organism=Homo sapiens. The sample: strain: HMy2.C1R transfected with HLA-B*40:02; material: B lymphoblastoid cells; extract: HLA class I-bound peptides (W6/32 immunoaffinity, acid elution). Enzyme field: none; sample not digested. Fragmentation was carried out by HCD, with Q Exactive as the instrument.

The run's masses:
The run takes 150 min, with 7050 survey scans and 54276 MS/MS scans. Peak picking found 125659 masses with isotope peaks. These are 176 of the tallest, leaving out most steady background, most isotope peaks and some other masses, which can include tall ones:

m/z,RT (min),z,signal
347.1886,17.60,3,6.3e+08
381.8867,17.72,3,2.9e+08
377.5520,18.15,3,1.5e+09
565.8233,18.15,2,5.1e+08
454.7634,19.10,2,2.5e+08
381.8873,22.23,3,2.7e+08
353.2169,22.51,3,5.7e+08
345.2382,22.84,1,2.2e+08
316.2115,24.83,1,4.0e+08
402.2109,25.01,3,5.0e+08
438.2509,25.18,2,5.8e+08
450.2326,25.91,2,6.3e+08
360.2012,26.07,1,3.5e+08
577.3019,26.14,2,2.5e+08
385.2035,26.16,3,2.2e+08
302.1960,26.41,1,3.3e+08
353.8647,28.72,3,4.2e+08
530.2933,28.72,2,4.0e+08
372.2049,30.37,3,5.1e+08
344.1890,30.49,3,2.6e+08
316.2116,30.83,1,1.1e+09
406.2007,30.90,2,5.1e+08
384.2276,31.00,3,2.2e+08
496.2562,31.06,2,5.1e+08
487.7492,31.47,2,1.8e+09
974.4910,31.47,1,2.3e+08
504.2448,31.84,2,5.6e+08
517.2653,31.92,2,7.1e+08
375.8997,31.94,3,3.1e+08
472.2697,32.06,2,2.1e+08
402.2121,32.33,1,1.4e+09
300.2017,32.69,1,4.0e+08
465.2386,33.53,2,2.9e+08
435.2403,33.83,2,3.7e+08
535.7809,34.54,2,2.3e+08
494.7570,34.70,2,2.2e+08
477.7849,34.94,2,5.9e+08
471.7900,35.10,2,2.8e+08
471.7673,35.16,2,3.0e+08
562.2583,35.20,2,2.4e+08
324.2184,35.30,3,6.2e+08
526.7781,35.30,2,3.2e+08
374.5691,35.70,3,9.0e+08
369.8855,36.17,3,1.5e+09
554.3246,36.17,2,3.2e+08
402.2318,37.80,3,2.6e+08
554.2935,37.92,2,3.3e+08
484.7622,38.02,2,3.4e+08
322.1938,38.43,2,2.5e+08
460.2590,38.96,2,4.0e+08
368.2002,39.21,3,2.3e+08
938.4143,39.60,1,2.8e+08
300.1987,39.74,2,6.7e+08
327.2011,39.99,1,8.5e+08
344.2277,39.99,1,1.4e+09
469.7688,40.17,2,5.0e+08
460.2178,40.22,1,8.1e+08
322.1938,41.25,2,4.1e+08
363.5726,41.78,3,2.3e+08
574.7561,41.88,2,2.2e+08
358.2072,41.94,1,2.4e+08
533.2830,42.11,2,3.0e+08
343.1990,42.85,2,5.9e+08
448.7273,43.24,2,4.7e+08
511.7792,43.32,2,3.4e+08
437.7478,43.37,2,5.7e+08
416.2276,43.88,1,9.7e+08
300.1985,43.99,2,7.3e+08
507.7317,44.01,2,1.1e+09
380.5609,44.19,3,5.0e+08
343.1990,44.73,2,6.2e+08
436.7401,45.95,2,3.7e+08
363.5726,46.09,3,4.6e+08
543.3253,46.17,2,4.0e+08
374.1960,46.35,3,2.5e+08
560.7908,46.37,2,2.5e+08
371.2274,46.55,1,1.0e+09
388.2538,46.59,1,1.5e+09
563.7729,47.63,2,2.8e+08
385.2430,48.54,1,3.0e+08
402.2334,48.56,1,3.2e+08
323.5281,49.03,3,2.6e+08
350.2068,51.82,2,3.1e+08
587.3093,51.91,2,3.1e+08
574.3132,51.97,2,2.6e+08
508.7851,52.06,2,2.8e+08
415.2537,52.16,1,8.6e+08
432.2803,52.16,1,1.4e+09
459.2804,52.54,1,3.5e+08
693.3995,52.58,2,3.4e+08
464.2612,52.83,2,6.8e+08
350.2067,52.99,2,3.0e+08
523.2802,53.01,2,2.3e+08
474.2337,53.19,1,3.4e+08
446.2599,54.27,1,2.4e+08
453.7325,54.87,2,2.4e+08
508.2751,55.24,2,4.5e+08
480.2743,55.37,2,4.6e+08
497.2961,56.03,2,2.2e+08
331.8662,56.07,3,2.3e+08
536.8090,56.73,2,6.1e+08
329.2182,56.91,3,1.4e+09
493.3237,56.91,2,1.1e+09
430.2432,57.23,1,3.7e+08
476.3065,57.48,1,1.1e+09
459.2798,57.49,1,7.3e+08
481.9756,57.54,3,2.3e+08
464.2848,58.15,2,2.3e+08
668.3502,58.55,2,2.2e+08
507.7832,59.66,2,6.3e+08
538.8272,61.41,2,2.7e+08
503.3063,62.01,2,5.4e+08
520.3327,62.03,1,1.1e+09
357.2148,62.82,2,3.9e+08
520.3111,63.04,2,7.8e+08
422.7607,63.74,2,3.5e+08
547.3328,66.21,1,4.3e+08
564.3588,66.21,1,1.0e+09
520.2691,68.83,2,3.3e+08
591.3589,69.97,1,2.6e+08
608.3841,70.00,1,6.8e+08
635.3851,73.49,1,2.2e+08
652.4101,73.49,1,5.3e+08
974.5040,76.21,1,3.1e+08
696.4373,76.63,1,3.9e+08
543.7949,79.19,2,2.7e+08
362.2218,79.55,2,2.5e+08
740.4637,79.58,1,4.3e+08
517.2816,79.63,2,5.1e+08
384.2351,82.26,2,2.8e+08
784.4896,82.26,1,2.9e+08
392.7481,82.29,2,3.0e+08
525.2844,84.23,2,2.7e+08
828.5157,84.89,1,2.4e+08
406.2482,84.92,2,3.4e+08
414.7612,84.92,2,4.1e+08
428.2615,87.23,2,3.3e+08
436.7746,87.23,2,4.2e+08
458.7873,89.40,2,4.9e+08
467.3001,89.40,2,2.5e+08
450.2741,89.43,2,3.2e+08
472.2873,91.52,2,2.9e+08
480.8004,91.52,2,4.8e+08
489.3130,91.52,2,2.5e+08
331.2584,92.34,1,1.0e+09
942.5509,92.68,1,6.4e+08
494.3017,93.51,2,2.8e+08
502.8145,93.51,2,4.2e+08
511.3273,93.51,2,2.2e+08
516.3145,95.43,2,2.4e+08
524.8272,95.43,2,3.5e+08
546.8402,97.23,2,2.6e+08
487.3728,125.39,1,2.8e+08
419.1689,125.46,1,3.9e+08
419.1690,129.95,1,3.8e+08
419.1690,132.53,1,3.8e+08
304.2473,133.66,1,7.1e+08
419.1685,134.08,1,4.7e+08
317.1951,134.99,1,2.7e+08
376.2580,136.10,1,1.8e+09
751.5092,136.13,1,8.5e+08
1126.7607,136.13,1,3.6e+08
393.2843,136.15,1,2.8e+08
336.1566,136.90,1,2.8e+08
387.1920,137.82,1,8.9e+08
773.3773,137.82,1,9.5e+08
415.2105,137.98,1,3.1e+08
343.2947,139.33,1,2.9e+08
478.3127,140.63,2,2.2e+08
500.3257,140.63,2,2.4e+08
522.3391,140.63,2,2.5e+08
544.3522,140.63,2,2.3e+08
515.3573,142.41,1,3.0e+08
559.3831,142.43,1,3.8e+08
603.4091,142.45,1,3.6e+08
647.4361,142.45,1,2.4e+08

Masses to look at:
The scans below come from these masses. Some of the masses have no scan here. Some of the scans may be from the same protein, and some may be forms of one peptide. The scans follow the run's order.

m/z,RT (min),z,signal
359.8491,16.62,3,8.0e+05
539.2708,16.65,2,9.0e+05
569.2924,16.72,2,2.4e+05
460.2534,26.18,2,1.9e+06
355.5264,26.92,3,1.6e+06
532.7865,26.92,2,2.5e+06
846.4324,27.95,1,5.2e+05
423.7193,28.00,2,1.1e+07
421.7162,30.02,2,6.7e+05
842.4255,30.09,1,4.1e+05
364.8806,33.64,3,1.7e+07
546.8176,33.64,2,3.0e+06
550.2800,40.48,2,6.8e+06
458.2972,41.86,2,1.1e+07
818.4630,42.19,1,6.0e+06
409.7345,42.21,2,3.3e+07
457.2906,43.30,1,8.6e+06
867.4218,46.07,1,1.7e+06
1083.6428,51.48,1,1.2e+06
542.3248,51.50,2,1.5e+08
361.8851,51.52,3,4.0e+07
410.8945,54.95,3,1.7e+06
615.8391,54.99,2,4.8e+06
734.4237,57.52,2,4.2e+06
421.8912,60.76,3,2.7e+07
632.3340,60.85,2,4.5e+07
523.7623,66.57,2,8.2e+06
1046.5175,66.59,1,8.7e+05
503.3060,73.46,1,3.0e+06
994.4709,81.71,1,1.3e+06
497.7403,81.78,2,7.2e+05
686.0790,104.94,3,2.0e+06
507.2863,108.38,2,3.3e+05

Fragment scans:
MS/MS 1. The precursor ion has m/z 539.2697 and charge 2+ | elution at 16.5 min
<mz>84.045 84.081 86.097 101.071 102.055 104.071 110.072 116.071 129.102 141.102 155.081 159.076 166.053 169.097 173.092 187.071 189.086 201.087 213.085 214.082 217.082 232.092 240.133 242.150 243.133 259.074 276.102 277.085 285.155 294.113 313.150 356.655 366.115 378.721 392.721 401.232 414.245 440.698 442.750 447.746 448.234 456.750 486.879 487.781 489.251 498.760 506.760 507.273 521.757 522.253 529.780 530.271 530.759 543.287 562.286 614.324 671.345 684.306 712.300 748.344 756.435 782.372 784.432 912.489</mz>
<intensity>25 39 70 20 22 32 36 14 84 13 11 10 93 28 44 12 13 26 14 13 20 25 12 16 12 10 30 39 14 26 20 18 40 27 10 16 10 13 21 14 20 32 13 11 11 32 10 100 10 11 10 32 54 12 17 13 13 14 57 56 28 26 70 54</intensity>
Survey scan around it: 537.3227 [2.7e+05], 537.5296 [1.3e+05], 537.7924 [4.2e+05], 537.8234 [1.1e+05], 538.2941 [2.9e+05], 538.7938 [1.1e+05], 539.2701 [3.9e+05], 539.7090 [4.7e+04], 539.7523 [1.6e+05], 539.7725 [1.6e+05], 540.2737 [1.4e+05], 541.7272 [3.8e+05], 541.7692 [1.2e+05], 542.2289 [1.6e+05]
Ions assigned: 84.045 = imm(E-H2O) | 84.081 = imm(K-NH3) | 86.097 = imm(L/I) | 101.071 = imm(Q) | 102.055 = imm(E) | 166.053 = y1 | 242.150 = int(AGL) | 276.102 = y2-H2O | 277.085 = y2-NH3 | 294.113 = y2 | 392.721 = b7++ | 414.245 = b3 | 447.746 = b8-H2O++ | 448.234 = b8-NH3++ | 456.750 = b8++ | 507.273 = precursor-CH4SO++ | 530.271 = precursor-H2O++ | 530.759 = precursor-NH3++ | 543.287 = b4 | 614.324 = b5 | 671.345 = b6 | 756.435 = a7 | 784.432 = b7 | 912.489 = b8
ID: REKEAGLQM[Oxidation] (secure)
Protein: Ubiquitin conjugation factor E4 A (UBE4A, Q14139)

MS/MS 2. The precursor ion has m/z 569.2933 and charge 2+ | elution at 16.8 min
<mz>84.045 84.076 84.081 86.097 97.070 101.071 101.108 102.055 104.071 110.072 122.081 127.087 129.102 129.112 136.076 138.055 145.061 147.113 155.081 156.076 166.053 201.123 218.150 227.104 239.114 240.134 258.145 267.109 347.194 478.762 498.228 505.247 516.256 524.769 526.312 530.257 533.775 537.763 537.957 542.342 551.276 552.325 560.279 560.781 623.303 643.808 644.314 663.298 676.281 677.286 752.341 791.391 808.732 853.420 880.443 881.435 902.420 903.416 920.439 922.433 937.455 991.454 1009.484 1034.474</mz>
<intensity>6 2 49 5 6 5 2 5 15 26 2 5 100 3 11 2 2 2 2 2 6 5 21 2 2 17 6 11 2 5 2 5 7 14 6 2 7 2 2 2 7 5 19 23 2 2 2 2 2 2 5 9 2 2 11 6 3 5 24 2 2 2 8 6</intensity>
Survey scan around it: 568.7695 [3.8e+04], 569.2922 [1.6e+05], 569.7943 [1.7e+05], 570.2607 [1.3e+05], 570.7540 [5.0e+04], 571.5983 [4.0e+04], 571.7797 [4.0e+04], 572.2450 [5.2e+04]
Ions assigned: 84.045 = imm(E-H2O) | 84.081 = imm(K-NH3) | 101.108 = a1 | 102.055 = imm(E) | 201.123 = y2-NH3 | 218.150 = y2 | 240.134 = b2-H2O | 258.145 = b2 | 347.194 = y3 | 505.247 = y8++ | 516.256 = b8-NH3++ | 524.769 = b8++ | 560.781 = precursor-NH3++ | 623.303 = y5 | 752.341 = y6 | 791.391 = b6 | 880.443 = y7 | 902.420 = b7-H2O | 903.416 = b7-NH3 | 920.439 = b7 | 1009.484 = y8
ID: KEKEEFEKA (secure)
Protein: U3 small nucleolar RNA-associated protein 6 homolog (UTP6, Q9NYH9)

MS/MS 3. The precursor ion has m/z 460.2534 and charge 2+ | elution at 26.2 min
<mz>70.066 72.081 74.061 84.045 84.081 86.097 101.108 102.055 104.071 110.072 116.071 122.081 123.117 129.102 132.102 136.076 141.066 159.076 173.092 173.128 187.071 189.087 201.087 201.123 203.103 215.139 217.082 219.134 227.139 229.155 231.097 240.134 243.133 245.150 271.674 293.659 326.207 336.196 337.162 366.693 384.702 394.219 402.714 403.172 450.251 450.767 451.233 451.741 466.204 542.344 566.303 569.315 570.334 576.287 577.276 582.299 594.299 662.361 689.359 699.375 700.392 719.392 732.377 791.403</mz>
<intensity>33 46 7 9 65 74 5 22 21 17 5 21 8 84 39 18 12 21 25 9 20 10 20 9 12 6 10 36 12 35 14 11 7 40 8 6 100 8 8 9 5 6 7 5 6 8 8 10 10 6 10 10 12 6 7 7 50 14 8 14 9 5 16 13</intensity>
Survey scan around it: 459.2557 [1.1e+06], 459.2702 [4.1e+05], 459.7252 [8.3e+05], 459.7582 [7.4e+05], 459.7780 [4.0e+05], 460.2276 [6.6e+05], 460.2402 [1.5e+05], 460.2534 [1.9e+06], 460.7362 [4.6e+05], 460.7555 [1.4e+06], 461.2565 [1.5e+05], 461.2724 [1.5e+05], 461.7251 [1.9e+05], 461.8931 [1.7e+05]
Ions assigned: 70.066 = imm(P) | 84.045 = imm(E-H2O) | 84.081 = imm(K-NH3) | 86.097 = imm(L/I) | 101.108 = a1 | 102.055 = imm(E) | 110.072 = imm(H) | 132.102 = y1 | 229.155 = y2 | 240.134 = b2-H2O | 326.207 = y3 | 337.162 = int(GAAH) | 451.741 = precursor-NH3++ | 566.303 = a6 | 576.287 = b6-H2O | 577.276 = b6-NH3 | 594.299 = b6 | 662.361 = y7 | 791.403 = y8
ID: KEGAAHPPL (secure)
Protein: Leukocyte immunoglobulin-like receptor subfamily A member 4 (LILRA4, P59901) (or a close relative)

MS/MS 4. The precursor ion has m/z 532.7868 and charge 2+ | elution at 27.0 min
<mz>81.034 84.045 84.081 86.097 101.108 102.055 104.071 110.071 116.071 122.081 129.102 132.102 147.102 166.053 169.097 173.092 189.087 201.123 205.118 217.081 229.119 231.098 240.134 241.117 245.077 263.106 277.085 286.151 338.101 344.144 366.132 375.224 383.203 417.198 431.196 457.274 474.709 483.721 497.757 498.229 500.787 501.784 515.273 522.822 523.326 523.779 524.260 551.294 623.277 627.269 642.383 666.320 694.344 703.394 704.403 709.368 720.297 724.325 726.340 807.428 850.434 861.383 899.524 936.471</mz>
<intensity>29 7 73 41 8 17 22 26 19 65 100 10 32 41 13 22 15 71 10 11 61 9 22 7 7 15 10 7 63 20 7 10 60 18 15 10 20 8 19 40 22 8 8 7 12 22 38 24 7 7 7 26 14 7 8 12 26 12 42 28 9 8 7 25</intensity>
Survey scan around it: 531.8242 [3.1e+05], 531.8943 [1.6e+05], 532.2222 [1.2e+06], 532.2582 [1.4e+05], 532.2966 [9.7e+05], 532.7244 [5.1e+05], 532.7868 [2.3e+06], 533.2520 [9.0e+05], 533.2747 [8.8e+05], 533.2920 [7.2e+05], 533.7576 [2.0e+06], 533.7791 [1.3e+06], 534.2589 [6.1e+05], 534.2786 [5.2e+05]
Ions assigned: 84.045 = imm(E-H2O) | 84.081 = imm(K-NH3) | 86.097 = imm(L/I) | 101.108 = a1 | 102.055 = imm(E) | 166.053 = y1 | 231.098 = y2-CH4SO | 240.134 = b2-H2O | 241.117 = b2-NH3 | 277.085 = y2-H2O | 366.132 = y3 | 500.787 = precursor-CH4SO++ | 523.779 = precursor-H2O++ | 694.344 = y6 | 807.428 = y7 | 899.524 = b8 | 936.471 = y8
ID: KELSKIAEM[Oxidation] (probable) or KELVTKAEM[Oxidation] (outside chance)
More than one peptide fits the precursor and some of the fragments.
Protein: Toll-like receptor 1 (TLR1, Q15399)

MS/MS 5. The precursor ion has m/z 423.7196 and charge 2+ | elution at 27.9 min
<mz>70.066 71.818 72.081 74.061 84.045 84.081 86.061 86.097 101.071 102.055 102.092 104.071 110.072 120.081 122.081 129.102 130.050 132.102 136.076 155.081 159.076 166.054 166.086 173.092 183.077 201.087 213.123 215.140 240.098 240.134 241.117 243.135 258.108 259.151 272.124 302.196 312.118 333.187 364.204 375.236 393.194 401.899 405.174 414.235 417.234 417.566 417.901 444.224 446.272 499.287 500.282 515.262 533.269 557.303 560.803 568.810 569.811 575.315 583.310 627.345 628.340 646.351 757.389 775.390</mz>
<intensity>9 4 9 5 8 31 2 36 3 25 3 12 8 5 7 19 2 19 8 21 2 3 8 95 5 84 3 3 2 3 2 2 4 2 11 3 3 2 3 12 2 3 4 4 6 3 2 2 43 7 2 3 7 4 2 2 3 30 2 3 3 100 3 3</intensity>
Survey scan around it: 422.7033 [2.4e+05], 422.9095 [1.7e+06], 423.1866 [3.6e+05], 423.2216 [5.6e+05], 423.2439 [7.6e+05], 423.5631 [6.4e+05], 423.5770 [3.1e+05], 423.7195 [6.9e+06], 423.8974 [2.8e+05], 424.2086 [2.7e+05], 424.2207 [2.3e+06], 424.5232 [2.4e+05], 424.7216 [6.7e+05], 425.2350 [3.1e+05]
Ions assigned: 84.045 = imm(E-H2O) | 86.097 = imm(L/I) | 102.055 = imm(E) | 132.102 = y1 | 159.076 = int(AS) | 173.092 = a2 | 183.077 = b2-H2O | 201.087 = b2 | 272.124 = b3 | 375.236 = y3 | 446.272 = y4 | 557.303 = y5-H2O | 575.315 = y5 | 628.340 = y6-H2O | 646.351 = y6 | 757.389 = y7-H2O | 775.390 = y7
ID: AEAEASRL (secure)
Protein: Apolipoprotein L3 (APOL3, O95236)

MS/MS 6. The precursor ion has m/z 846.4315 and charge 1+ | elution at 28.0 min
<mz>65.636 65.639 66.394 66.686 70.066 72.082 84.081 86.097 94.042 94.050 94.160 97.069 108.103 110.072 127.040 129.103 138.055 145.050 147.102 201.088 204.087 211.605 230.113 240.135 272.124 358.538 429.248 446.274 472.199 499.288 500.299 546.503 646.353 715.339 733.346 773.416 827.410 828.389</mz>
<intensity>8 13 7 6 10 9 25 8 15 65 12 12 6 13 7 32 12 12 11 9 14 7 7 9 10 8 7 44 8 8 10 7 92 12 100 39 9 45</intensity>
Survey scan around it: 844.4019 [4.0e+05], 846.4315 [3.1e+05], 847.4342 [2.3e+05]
The same neutral mass as scan 5, at another charge and at about the same time. The peaks in common include that scan's b2, b3, y4 and y6.
Ions assigned: 86.097 = imm(L/I) | 201.088 = b2 | 272.124 = b3 | 429.248 = y4-NH3 | 446.274 = y4 | 472.199 = b5 | 646.353 = y6 | 715.339 = b7
ID: AEAEASRL (secure)
Protein: Apolipoprotein L3 (APOL3, O95236)

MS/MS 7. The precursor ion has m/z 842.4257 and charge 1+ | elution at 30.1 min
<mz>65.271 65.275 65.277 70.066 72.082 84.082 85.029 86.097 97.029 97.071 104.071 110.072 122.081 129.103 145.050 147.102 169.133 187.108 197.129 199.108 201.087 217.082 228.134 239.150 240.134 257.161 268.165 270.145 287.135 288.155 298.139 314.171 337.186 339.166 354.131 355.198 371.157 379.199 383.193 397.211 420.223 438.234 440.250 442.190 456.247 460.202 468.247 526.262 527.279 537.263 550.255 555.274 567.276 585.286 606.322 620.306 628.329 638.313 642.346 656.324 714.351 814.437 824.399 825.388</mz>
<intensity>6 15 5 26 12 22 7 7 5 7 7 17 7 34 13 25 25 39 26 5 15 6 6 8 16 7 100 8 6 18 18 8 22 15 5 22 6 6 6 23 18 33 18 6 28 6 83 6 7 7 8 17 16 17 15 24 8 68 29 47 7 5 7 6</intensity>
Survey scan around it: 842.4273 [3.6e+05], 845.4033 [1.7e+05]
Ions assigned: 70.066 = imm(P) | 72.082 = imm(V) | 187.108 = y2 | 201.087 = b2 | 268.165 = int(PVA) | 270.145 = a3 | 288.155 = y3 | 298.139 = b3 | 355.198 = int(PVAS) | 379.199 = b4-H2O | 397.211 = b4 | 440.250 = a5 | 456.247 = int(PVAST) | 468.247 = b5 | 527.279 = y6-H2O | 537.263 = b6-H2O | 555.274 = b6 | 628.329 = a7 | 638.313 = b7-H2O | 642.346 = y7 | 656.324 = b7
ID: AEPVASTPA (probable)
Protein: Casein kinase I isoform epsilon (CSNK1E, P49674)

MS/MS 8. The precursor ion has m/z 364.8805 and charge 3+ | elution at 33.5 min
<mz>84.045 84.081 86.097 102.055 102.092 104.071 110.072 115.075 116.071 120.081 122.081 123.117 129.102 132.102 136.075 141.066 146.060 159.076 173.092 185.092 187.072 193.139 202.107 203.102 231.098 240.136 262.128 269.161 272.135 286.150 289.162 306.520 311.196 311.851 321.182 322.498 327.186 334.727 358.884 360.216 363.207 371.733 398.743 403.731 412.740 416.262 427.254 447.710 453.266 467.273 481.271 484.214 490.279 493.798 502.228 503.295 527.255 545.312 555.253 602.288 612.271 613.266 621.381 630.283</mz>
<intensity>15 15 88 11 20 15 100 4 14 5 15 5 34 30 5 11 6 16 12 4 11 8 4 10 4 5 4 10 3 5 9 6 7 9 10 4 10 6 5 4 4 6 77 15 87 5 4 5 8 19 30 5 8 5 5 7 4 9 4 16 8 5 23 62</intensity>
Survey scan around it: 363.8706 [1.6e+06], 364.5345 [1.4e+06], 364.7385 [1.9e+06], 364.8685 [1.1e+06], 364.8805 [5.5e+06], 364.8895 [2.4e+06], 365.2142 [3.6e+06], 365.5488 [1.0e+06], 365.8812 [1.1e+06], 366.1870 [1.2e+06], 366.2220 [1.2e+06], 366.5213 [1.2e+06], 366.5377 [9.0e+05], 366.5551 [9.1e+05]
Ions assigned: 84.045 = imm(E-H2O) | 86.097 = imm(L/I) | 102.055 = imm(E) | 110.072 = imm(H) | 132.102 = y1 | 269.161 = y2 | 286.150 = b2 | 363.207 = b6++ | 403.731 = b7-H2O++ | 412.740 = b7++ | 481.271 = b8++
ID: RERVSPVHL (probable)
Protein: Apolipoprotein L3 (APOL3, O95236)

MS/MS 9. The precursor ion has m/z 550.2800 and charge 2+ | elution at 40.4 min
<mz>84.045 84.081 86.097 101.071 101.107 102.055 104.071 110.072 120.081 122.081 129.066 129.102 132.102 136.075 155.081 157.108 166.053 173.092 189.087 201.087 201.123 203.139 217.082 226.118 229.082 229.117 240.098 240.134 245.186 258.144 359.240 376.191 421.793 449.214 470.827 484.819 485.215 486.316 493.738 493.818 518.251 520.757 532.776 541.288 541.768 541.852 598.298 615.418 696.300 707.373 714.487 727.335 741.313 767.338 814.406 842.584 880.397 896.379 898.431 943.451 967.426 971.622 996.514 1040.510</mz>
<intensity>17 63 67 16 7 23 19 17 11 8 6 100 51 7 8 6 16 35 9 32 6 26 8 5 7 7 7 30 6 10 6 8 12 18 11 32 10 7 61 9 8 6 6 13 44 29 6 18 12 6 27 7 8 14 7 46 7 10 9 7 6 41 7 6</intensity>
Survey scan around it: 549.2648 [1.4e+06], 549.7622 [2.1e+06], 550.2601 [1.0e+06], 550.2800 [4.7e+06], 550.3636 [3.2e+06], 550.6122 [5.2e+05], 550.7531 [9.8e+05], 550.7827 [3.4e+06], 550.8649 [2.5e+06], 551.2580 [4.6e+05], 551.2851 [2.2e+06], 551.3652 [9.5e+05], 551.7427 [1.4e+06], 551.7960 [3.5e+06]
Ions assigned: 84.045 = imm(E-H2O) | 86.097 = imm(L/I) | 102.055 = imm(E) | 132.102 = y1 | 136.075 = imm(Y) | 203.139 = y2 | 359.240 = y3 | 449.214 = b3 | 541.768 = precursor-NH3++ | 741.313 = b5 | 814.406 = y6 | 880.397 = b6-NH3 | 943.451 = y7
ID: REYYERAL (secure)
Protein: U3 small nucleolar RNA-associated protein 6 homolog (UTP6, Q9NYH9)

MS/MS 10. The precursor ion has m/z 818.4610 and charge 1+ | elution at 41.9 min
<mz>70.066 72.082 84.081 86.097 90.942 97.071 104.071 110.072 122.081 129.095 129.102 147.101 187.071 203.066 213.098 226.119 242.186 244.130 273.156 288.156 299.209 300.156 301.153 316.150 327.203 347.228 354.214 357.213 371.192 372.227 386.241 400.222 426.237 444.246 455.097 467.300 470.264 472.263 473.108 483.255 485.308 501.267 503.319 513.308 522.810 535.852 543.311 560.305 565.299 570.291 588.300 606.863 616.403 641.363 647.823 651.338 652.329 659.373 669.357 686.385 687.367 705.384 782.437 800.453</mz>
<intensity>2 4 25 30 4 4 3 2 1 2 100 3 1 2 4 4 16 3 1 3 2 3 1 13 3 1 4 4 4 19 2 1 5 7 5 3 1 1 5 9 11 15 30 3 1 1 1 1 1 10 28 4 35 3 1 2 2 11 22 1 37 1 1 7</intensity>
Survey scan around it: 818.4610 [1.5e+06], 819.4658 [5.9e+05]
Ions assigned: 72.082 = imm(V) | 84.081 = imm(K-NH3) | 86.097 = imm(L/I) | 203.066 = b2 | 226.119 = int(GSV-H2O) | 242.186 = int(IK) | 244.130 = int(GSV) | 273.156 = int(KGS) | 288.156 = a3 | 299.209 = int(IKG) | 316.150 = b3 | 357.213 = y4-H2O | 372.227 = int(KGSV) | 386.241 = int(IKGS) | 426.237 = b4-H2O | 444.246 = b4 | 483.255 = b5-H2O | 485.308 = y5-H2O | 501.267 = b5 | 503.319 = y5 | 560.305 = a6 | 570.291 = b6-H2O | 588.300 = b6 | 616.403 = y6 | 659.373 = a7 | 669.357 = b7-H2O | 687.367 = b7 | 800.453 = precursor-H2O
ID: SDIKGSVL (secure)
Protein: Alpha-2-macroglobulin receptor-associated protein (LRPAP1, P30533)

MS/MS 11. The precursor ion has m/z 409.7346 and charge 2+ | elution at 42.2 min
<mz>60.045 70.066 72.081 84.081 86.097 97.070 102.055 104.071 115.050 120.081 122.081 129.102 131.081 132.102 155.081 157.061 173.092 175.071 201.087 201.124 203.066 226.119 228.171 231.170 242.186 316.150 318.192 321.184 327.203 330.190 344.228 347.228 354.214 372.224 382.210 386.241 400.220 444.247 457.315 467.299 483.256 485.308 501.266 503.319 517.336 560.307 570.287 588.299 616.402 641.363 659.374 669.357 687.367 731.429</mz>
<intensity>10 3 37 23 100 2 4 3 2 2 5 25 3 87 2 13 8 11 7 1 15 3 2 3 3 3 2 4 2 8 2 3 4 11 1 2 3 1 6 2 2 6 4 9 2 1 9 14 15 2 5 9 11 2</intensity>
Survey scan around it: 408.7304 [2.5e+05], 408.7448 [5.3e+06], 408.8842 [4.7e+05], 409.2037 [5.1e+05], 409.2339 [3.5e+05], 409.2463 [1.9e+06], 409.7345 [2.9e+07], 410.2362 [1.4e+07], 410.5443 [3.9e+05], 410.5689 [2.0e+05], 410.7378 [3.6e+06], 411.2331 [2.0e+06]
The same neutral mass as scan 10, at another charge and at about the same time. The peaks in common include scan 10's b2, b3, b4, b5, b6, b7, y5 and y6.
Ions assigned: 60.045 = a1 | 72.081 = imm(V) | 84.081 = imm(K-NH3) | 86.097 = imm(L/I) | 132.102 = y1 | 175.071 = a2 | 203.066 = b2 | 231.170 = y2 | 242.186 = int(IK) | 316.150 = b3 | 372.224 = int(KGSV) | 386.241 = int(IKGS) | 444.247 = b4 | 483.256 = b5-H2O | 485.308 = y5-H2O | 501.266 = b5 | 503.319 = y5 | 560.307 = a6 | 570.287 = b6-H2O | 588.299 = b6 | 616.402 = y6 | 659.374 = a7 | 669.357 = b7-H2O | 687.367 = b7 | 731.429 = y7
ID: SDIKGSVL (secure)
Protein: Alpha-2-macroglobulin receptor-associated protein (LRPAP1, P30533)

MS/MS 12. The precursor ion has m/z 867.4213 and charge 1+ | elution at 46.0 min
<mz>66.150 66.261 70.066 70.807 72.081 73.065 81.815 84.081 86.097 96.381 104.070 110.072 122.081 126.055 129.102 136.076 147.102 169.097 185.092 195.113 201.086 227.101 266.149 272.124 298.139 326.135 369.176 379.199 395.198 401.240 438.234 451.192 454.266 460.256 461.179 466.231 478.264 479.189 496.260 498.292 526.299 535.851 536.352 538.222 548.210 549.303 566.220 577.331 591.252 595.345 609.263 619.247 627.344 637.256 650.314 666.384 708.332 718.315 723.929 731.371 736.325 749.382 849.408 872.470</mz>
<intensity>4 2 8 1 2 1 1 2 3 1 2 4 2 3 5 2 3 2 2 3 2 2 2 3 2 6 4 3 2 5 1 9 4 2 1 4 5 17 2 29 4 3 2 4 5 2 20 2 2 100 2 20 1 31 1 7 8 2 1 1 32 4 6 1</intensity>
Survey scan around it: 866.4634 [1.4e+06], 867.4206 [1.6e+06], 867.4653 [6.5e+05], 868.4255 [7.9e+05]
Ions assigned: 72.081 = imm(V) | 86.097 = imm(L/I) | 110.072 = imm(H) | 451.192 = a4 | 461.179 = b4-H2O | 479.189 = b4 | 526.299 = y5 | 538.222 = a5 | 548.210 = b5-H2O | 566.220 = b5 | 609.263 = a6 | 619.247 = b6-H2O | 627.344 = y6 | 637.256 = b6 | 708.332 = a7 | 718.315 = b7-H2O | 736.325 = b7 | 849.408 = precursor-H2O
ID: [Gln->pyro-Glu]-QETHSAVL (secure)
Protein: Solute carrier family 35 member F2 (SLC35F2, Q8IXU6)
Another precursor seems to contribute: AEAPPPSVV, charge 1, m/z 866.46; its peaks: 201.086 = b2 | 272.124 = b3 | 369.176 = b4 | 401.240 = y4 | 466.231 = b5 | 498.292 = y5 | 595.345 = y6 | 650.314 = b7 | 666.384 = y7 | 749.382 = b8

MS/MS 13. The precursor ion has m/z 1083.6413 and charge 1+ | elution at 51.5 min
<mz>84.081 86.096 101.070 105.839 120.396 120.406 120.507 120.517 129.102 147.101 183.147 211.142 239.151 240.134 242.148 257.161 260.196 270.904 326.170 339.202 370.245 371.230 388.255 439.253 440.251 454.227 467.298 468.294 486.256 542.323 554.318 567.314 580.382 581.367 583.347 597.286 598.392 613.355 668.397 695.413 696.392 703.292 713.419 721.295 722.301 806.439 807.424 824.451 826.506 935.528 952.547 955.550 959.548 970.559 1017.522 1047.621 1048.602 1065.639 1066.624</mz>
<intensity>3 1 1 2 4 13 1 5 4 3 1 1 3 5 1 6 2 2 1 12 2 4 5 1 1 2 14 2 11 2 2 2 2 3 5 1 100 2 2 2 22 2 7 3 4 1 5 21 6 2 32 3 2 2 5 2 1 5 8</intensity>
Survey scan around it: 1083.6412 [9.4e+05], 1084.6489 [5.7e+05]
Ions assigned: 84.081 = imm(K-NH3) | 86.096 = imm(L/I) | 101.070 = imm(Q) | 183.147 = int(PI-CO) | 211.142 = int(PI) | 242.148 = int(IQ) | 257.161 = int(QK) | 260.196 = y2 | 326.170 = int(LDP) | 339.202 = int(PIQ) | 370.245 = y3-H2O | 371.230 = b3 | 388.255 = y3 | 439.253 = int(LDPI) | 454.227 = int(DPIQ) | 467.298 = int(PIQK) | 486.256 = b4 | 581.367 = y5-NH3 | 598.392 = y5 | 668.397 = a6 | 695.413 = y6-H2O | 696.392 = b6 | 713.419 = y6 | 806.439 = b7-H2O | 807.424 = b7-NH3 | 824.451 = b7 | 826.506 = y7 | 935.528 = b8-NH3 | 952.547 = b8 | 955.550 = y8 | 1065.639 = precursor-H2O | 1066.624 = precursor-NH3
ID: KELDPIQKL (secure)
Protein: ATP synthase peripheral stalk subunit F6, mitochondrial (ATP5PF, P18859)

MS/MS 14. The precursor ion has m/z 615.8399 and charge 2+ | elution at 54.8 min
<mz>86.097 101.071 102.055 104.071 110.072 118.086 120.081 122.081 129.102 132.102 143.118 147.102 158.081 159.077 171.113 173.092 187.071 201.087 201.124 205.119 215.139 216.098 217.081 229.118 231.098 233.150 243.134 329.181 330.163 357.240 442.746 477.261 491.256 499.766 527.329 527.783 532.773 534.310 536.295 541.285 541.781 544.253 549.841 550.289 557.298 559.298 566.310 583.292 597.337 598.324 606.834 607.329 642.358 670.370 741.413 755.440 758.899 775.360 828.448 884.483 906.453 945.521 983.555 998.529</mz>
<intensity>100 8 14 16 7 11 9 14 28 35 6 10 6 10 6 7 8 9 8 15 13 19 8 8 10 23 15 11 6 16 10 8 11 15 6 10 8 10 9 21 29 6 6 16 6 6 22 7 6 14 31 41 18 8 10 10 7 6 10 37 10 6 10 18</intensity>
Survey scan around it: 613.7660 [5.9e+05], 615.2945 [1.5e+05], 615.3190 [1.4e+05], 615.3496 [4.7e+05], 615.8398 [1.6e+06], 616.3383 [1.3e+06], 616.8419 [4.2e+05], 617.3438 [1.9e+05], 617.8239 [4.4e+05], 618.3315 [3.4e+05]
Ions assigned: 86.097 = imm(L/I) | 102.055 = imm(E) | 132.102 = y1 | 201.124 = int(ID-CO) | 215.139 = y2-H2O | 216.098 = int(NT) | 229.118 = int(ID) | 233.150 = y2 | 243.134 = int(LE) | 329.181 = y3-H2O | 330.163 = y3-NH3 | 442.746 = b7++ | 491.256 = b8-NH3++ | 499.766 = b8++ | 527.329 = b4 | 541.285 = b9-H2O++ | 541.781 = b9-NH3++ | 550.289 = b9++ | 606.834 = precursor-H2O++ | 607.329 = precursor-NH3++ | 642.358 = b5 | 755.440 = b6 | 884.483 = b7 | 945.521 = y8 | 998.529 = b8
ID: REKIDLENTL (secure)
Protein: Coiled-coil domain-containing protein 6 (CCDC6, Q16204)

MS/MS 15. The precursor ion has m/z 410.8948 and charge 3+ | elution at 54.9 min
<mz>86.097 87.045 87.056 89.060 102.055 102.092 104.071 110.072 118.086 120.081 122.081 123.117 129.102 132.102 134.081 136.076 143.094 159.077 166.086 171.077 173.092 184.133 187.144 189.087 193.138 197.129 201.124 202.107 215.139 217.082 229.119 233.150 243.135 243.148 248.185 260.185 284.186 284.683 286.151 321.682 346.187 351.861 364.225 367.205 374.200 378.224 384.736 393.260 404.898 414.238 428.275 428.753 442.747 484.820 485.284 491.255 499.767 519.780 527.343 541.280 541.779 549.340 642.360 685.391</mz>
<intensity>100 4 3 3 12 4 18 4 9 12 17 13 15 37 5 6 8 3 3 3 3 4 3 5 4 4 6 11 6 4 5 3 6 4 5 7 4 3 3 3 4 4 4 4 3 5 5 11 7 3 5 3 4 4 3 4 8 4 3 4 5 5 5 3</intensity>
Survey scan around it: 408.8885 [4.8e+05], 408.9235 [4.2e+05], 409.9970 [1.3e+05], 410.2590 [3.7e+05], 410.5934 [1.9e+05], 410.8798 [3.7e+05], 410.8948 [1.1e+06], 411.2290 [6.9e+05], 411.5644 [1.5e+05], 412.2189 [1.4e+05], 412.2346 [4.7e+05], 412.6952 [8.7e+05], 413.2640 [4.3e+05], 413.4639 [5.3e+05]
Same neutral mass as scan 14, at another charge and at about the same time. The peaks in common include scan 14's b5, b7++, b8++, y1 and y2.
Ions assigned: 86.097 = imm(L/I) | 87.056 = imm(N) | 102.055 = imm(E) | 132.102 = y1 | 201.124 = int(ID-CO) | 215.139 = y2-H2O | 229.119 = int(ID) | 233.150 = y2 | 243.135 = int(LE) | 286.151 = b2 | 321.682 = b5++ | 378.224 = b6++ | 442.747 = b7++ | 491.255 = b8-NH3++ | 499.767 = b8++ | 541.280 = b9-H2O++ | 541.779 = b9-NH3++ | 642.360 = b5
ID: REKIDLENTL (secure)
Protein: Coiled-coil domain-containing protein 6 (CCDC6, Q16204)

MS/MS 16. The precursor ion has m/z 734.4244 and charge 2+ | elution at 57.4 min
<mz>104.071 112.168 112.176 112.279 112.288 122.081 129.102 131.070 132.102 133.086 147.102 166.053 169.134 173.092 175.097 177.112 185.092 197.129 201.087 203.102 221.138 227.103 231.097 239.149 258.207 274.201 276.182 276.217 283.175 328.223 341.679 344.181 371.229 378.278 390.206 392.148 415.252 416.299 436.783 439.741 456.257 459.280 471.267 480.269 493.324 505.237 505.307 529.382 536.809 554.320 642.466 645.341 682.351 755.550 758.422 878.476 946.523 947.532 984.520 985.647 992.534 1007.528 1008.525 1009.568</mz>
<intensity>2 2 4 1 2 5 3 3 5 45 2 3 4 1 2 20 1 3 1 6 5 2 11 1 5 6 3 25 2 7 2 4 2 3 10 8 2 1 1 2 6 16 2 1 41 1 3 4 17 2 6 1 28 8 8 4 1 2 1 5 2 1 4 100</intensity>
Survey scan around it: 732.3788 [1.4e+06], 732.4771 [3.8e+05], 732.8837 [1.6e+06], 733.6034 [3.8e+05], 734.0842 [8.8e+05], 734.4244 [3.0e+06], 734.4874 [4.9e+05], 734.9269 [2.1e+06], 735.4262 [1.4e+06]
Ions assigned: no ion series assigned
ID: unknown

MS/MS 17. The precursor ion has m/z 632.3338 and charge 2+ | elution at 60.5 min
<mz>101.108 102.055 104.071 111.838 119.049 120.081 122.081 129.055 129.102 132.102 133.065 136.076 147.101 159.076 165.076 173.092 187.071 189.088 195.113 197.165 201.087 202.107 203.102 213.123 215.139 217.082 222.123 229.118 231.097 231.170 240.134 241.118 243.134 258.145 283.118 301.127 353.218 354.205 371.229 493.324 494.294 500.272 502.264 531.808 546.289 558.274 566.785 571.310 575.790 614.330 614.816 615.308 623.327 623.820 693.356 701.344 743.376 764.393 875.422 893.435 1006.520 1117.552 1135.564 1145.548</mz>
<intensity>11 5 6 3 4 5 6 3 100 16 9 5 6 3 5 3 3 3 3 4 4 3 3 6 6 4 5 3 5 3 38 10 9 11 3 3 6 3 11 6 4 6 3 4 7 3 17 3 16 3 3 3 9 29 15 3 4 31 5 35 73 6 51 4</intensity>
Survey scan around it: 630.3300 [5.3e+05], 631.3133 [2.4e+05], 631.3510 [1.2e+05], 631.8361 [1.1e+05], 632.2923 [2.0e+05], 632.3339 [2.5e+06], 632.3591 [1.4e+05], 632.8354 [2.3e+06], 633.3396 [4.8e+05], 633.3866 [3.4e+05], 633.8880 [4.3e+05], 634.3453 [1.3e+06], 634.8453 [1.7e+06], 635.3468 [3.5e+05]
Ions assigned: 101.108 = a1 | 102.055 = imm(E) | 120.081 = imm(F) | 132.102 = y1 | 173.092 = int(EA-CO) | 201.087 = int(EA) | 240.134 = b2-H2O | 241.118 = b2-NH3 | 243.134 = y2-H2O | 258.145 = b2 | 353.218 = b3-H2O | 354.205 = b3-NH3 | 371.229 = b3 | 500.272 = b4 | 502.264 = b8++ | 546.289 = y4 | 558.274 = b9-NH3++ | 566.785 = b9++ | 571.310 = b5 | 623.327 = precursor-H2O++ | 623.820 = precursor-NH3++ | 693.356 = y5 | 701.344 = b6-NH3 | 764.393 = y6 | 875.422 = y7-H2O | 893.435 = y7 | 1006.520 = y8 | 1117.552 = y9-H2O | 1135.564 = y9
ID: KELEAFREEL (secure)
Protein: Alpha-2-macroglobulin receptor-associated protein (LRPAP1, P30533)

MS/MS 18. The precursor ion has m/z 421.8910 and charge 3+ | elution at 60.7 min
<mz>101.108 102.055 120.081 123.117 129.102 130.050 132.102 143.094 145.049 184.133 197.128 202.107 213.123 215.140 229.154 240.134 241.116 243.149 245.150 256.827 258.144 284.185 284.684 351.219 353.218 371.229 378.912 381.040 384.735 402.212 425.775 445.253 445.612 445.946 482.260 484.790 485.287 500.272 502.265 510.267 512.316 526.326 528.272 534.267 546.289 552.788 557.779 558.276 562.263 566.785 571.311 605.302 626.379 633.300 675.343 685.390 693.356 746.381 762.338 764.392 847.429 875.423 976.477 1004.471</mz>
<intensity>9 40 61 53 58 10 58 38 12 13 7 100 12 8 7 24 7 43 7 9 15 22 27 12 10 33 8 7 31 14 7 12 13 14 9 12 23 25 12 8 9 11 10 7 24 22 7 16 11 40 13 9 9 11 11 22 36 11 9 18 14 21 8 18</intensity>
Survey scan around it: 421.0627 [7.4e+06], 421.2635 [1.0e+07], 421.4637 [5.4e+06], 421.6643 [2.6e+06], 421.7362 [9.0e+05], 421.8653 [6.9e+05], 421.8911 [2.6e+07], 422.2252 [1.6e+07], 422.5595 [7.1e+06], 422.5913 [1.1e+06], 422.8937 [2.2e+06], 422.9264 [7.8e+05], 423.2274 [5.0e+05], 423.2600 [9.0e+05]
The same neutral mass as scan 17, at another charge and at about the same time. Recurring here: scan 17's b4, b5, b8++, b9++, y1, y4, y5 and y6.
Ions assigned: 101.108 = a1 | 102.055 = imm(E) | 120.081 = imm(F) | 132.102 = y1 | 240.134 = b2-H2O | 241.116 = b2-NH3 | 258.144 = b2 | 353.218 = b3-H2O | 371.229 = b3 | 482.260 = b4-H2O | 500.272 = b4 | 502.265 = b8++ | 528.272 = y4-H2O | 546.289 = y4 | 557.779 = b9-H2O++ | 558.276 = b9-NH3++ | 562.263 = int(FREE) | 566.785 = b9++ | 571.311 = b5 | 675.343 = y5-H2O | 693.356 = y5 | 746.381 = y6-H2O | 764.392 = y6 | 875.423 = y7-H2O
ID: KELEAFREEL (secure)
Protein: Alpha-2-macroglobulin receptor-associated protein (LRPAP1, P30533)

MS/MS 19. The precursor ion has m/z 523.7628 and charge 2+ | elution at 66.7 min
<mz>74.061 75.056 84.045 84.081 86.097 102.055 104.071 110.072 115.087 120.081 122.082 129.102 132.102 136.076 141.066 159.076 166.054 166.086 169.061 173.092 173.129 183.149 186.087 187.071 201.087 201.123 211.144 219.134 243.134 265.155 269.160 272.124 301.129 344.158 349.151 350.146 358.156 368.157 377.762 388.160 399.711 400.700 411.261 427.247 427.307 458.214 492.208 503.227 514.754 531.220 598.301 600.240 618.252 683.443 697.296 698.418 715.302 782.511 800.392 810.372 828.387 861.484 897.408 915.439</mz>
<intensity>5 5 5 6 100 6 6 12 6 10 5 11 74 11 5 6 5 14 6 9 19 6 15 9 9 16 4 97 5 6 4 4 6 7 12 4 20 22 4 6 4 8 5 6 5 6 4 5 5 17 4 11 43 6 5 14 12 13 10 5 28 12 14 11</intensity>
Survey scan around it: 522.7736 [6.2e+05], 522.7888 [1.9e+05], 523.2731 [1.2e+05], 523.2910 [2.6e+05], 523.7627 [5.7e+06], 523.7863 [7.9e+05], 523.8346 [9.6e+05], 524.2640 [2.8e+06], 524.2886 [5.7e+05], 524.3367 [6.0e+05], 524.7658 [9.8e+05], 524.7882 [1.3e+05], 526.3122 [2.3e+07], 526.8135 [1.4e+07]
Ions assigned: 74.061 = a1 | 84.045 = imm(E-H2O) | 86.097 = imm(L/I) | 102.055 = imm(E) | 110.072 = imm(H) | 132.102 = y1 | 136.076 = imm(Y) | 183.149 = int(PL-CO) | 201.123 = y2-H2O | 211.144 = int(PL) | 219.134 = y2 | 301.129 = int(HY) | 349.151 = b6-H2O++ | 350.146 = b3-H2O | 358.156 = b6++ | 368.157 = b3 | 388.160 = int(HYS) | 399.711 = y7-H2O++ | 411.261 = y4-H2O | 458.214 = b8++ | 503.227 = a4 | 514.754 = precursor-H2O++ | 531.220 = b4 | 600.240 = b5-H2O | 618.252 = b5 | 697.296 = b6-H2O | 715.302 = b6 | 800.392 = a7 | 810.372 = b7-H2O | 828.387 = b7 | 897.408 = b8-H2O
ID: TEHYSPLSL (secure)
Protein: Tetratricopeptide repeat protein 13 (TTC13, Q8NBP0)

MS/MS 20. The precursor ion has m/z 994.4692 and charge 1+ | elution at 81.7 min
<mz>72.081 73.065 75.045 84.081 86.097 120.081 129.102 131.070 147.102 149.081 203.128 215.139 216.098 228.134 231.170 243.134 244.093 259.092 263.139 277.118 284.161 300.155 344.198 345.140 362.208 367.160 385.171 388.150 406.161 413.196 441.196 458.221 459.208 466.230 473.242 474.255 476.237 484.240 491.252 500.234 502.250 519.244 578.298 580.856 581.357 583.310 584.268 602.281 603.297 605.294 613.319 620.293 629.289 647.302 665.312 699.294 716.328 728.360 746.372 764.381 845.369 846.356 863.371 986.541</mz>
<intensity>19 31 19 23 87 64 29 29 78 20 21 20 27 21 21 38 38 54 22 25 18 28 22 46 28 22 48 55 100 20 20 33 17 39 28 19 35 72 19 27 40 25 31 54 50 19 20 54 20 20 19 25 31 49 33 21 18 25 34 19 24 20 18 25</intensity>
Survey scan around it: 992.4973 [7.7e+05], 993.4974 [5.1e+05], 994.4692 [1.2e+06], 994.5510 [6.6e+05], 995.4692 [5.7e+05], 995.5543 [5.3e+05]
Ions assigned: 86.097 = imm(L/I) | 120.081 = imm(F) | 243.134 = y2-H2O | 259.092 = b2 | 344.198 = int(FLT-H2O) | 345.140 = int(TNE) | 362.208 = int(FLT) | 406.161 = b3 | 458.221 = y4-H2O | 459.208 = y4-NH3 | 476.237 = y4 | 491.252 = a4 | 519.244 = b4 | 602.281 = b5-H2O | 620.293 = b5 | 716.328 = b6-H2O | 845.369 = b7-H2O | 846.356 = b7-NH3 | 863.371 = b7
ID: EEFLTNEL (secure)
Protein: Coiled-coil domain-containing protein 6 (CCDC6, Q16204)

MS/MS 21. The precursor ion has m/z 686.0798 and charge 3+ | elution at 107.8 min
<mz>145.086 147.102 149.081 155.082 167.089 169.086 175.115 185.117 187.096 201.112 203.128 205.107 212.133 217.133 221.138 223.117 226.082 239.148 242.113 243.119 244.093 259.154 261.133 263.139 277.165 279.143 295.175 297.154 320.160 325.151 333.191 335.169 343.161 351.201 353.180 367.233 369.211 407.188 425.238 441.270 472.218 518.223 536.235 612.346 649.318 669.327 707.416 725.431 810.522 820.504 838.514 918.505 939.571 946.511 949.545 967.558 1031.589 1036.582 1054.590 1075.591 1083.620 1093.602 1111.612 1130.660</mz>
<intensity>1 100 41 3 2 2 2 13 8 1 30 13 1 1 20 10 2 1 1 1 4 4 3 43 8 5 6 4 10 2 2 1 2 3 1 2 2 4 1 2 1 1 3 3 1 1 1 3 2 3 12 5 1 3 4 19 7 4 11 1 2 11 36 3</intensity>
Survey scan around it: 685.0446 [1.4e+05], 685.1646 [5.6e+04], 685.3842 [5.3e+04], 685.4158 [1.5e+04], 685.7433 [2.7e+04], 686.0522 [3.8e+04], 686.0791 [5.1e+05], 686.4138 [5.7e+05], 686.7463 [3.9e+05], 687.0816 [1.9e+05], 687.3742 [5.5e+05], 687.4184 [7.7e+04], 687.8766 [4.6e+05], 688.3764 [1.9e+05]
Ions assigned: no ion series assigned
ID: unknown

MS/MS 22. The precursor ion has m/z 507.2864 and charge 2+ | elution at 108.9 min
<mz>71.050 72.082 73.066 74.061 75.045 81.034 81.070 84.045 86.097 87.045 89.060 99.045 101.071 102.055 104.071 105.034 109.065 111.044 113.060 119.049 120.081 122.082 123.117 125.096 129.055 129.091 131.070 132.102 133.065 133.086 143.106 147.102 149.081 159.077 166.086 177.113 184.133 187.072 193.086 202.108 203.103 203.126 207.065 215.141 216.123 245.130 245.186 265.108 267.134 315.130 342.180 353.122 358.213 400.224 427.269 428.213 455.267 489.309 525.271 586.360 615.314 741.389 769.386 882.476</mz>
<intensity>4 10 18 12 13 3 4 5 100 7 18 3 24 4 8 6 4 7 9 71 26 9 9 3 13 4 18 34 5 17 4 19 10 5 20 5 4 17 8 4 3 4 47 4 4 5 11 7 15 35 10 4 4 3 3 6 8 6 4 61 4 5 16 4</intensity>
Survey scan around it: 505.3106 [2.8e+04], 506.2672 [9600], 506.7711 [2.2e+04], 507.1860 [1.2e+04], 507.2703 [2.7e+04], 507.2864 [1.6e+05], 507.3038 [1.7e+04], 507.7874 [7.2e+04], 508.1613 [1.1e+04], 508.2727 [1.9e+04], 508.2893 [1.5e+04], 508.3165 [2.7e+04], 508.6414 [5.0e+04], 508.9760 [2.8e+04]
Ions assigned: 84.045 = imm(E-H2O) | 86.097 = imm(L/I) | 101.071 = imm(Q) | 102.055 = imm(E) | 120.081 = imm(F) | 132.102 = y1 | 159.077 = a2 | 187.072 = b2 | 245.186 = y2 | 315.130 = b3 | 342.180 = int(PPF) | 358.213 = int(PFL) | 428.213 = b4 | 455.267 = int(LPPF) | 489.309 = y4 | 525.271 = b5 | 586.360 = y5 | 741.389 = a7 | 769.386 = b7 | 882.476 = b8
ID: GEQLPPFLL (secure)
Protein: (E3-independent) E2 ubiquitin-conjugating enzyme (UBE2O, Q9C0C9)

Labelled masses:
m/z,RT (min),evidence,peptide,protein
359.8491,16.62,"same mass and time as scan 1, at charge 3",REKEAGLQM[Oxidation],UBE4A
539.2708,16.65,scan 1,REKEAGLQM[Oxidation],UBE4A
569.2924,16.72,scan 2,KEKEEFEKA,UTP6
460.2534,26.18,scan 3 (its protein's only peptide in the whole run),KEGAAHPPL,LILRA4 (or a close relative) (rests on one peptide)
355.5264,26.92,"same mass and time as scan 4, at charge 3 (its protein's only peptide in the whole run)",KELSKIAEM[Oxidation],TLR1 (rests on one peptide)
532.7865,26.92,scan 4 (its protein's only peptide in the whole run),KELSKIAEM[Oxidation],TLR1 (rests on one peptide)
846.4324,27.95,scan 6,AEAEASRL,APOL3
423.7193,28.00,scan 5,AEAEASRL,APOL3
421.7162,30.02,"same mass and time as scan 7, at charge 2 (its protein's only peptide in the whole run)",AEPVASTPA,CSNK1E (rests on one peptide)
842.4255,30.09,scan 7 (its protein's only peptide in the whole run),AEPVASTPA,CSNK1E (rests on one peptide)
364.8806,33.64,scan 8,RERVSPVHL,APOL3
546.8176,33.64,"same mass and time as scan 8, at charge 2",RERVSPVHL,APOL3
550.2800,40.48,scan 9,REYYERAL,UTP6
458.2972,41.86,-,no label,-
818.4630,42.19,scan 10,SDIKGSVL,LRPAP1
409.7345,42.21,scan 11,SDIKGSVL,LRPAP1
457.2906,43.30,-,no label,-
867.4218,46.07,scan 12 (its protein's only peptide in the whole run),[Gln->pyro-Glu]-QETHSAVL,SLC35F2 (rests on one peptide)
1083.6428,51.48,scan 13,KELDPIQKL,ATP5PF
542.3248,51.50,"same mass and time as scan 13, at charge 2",KELDPIQKL,ATP5PF
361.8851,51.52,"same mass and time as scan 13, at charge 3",KELDPIQKL,ATP5PF
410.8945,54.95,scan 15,REKIDLENTL,CCDC6
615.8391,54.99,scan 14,REKIDLENTL,CCDC6
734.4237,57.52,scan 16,no label,-
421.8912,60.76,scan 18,KELEAFREEL,LRPAP1
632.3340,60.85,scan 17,KELEAFREEL,LRPAP1
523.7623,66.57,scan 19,TEHYSPLSL,TTC13
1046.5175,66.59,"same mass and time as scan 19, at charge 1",TEHYSPLSL,TTC13
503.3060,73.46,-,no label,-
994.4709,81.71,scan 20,EEFLTNEL,CCDC6
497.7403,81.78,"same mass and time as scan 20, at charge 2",EEFLTNEL,CCDC6
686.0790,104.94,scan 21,no label,-
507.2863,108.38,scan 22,GEQLPPFLL,UBE2O

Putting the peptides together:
- Scans 2 and 9: 2 peptides of U3 small nucleolar RNA-associated protein 6 homolog (UTP6, Q9NYH9). These scans cover residues 195-203 and 530-537 of its 597 residues.
- Scans 5, 6 and 8: 2 peptides of Apolipoprotein L3 (APOL3, O95236). These scans cover residues 88-96 and 248-255 of its 402 residues.
- Scans 10, 11, 17 and 18: 2 peptides of Alpha-2-macroglobulin receptor-associated protein (LRPAP1, P30533). These scans cover residues 210-217 and 272-281 of its 357 residues.
- Scans 14, 15 and 20: 2 peptides of Coiled-coil domain-containing protein 6 (CCDC6, Q16204). These scans cover residues 138-145 and 197-206 of its 474 residues.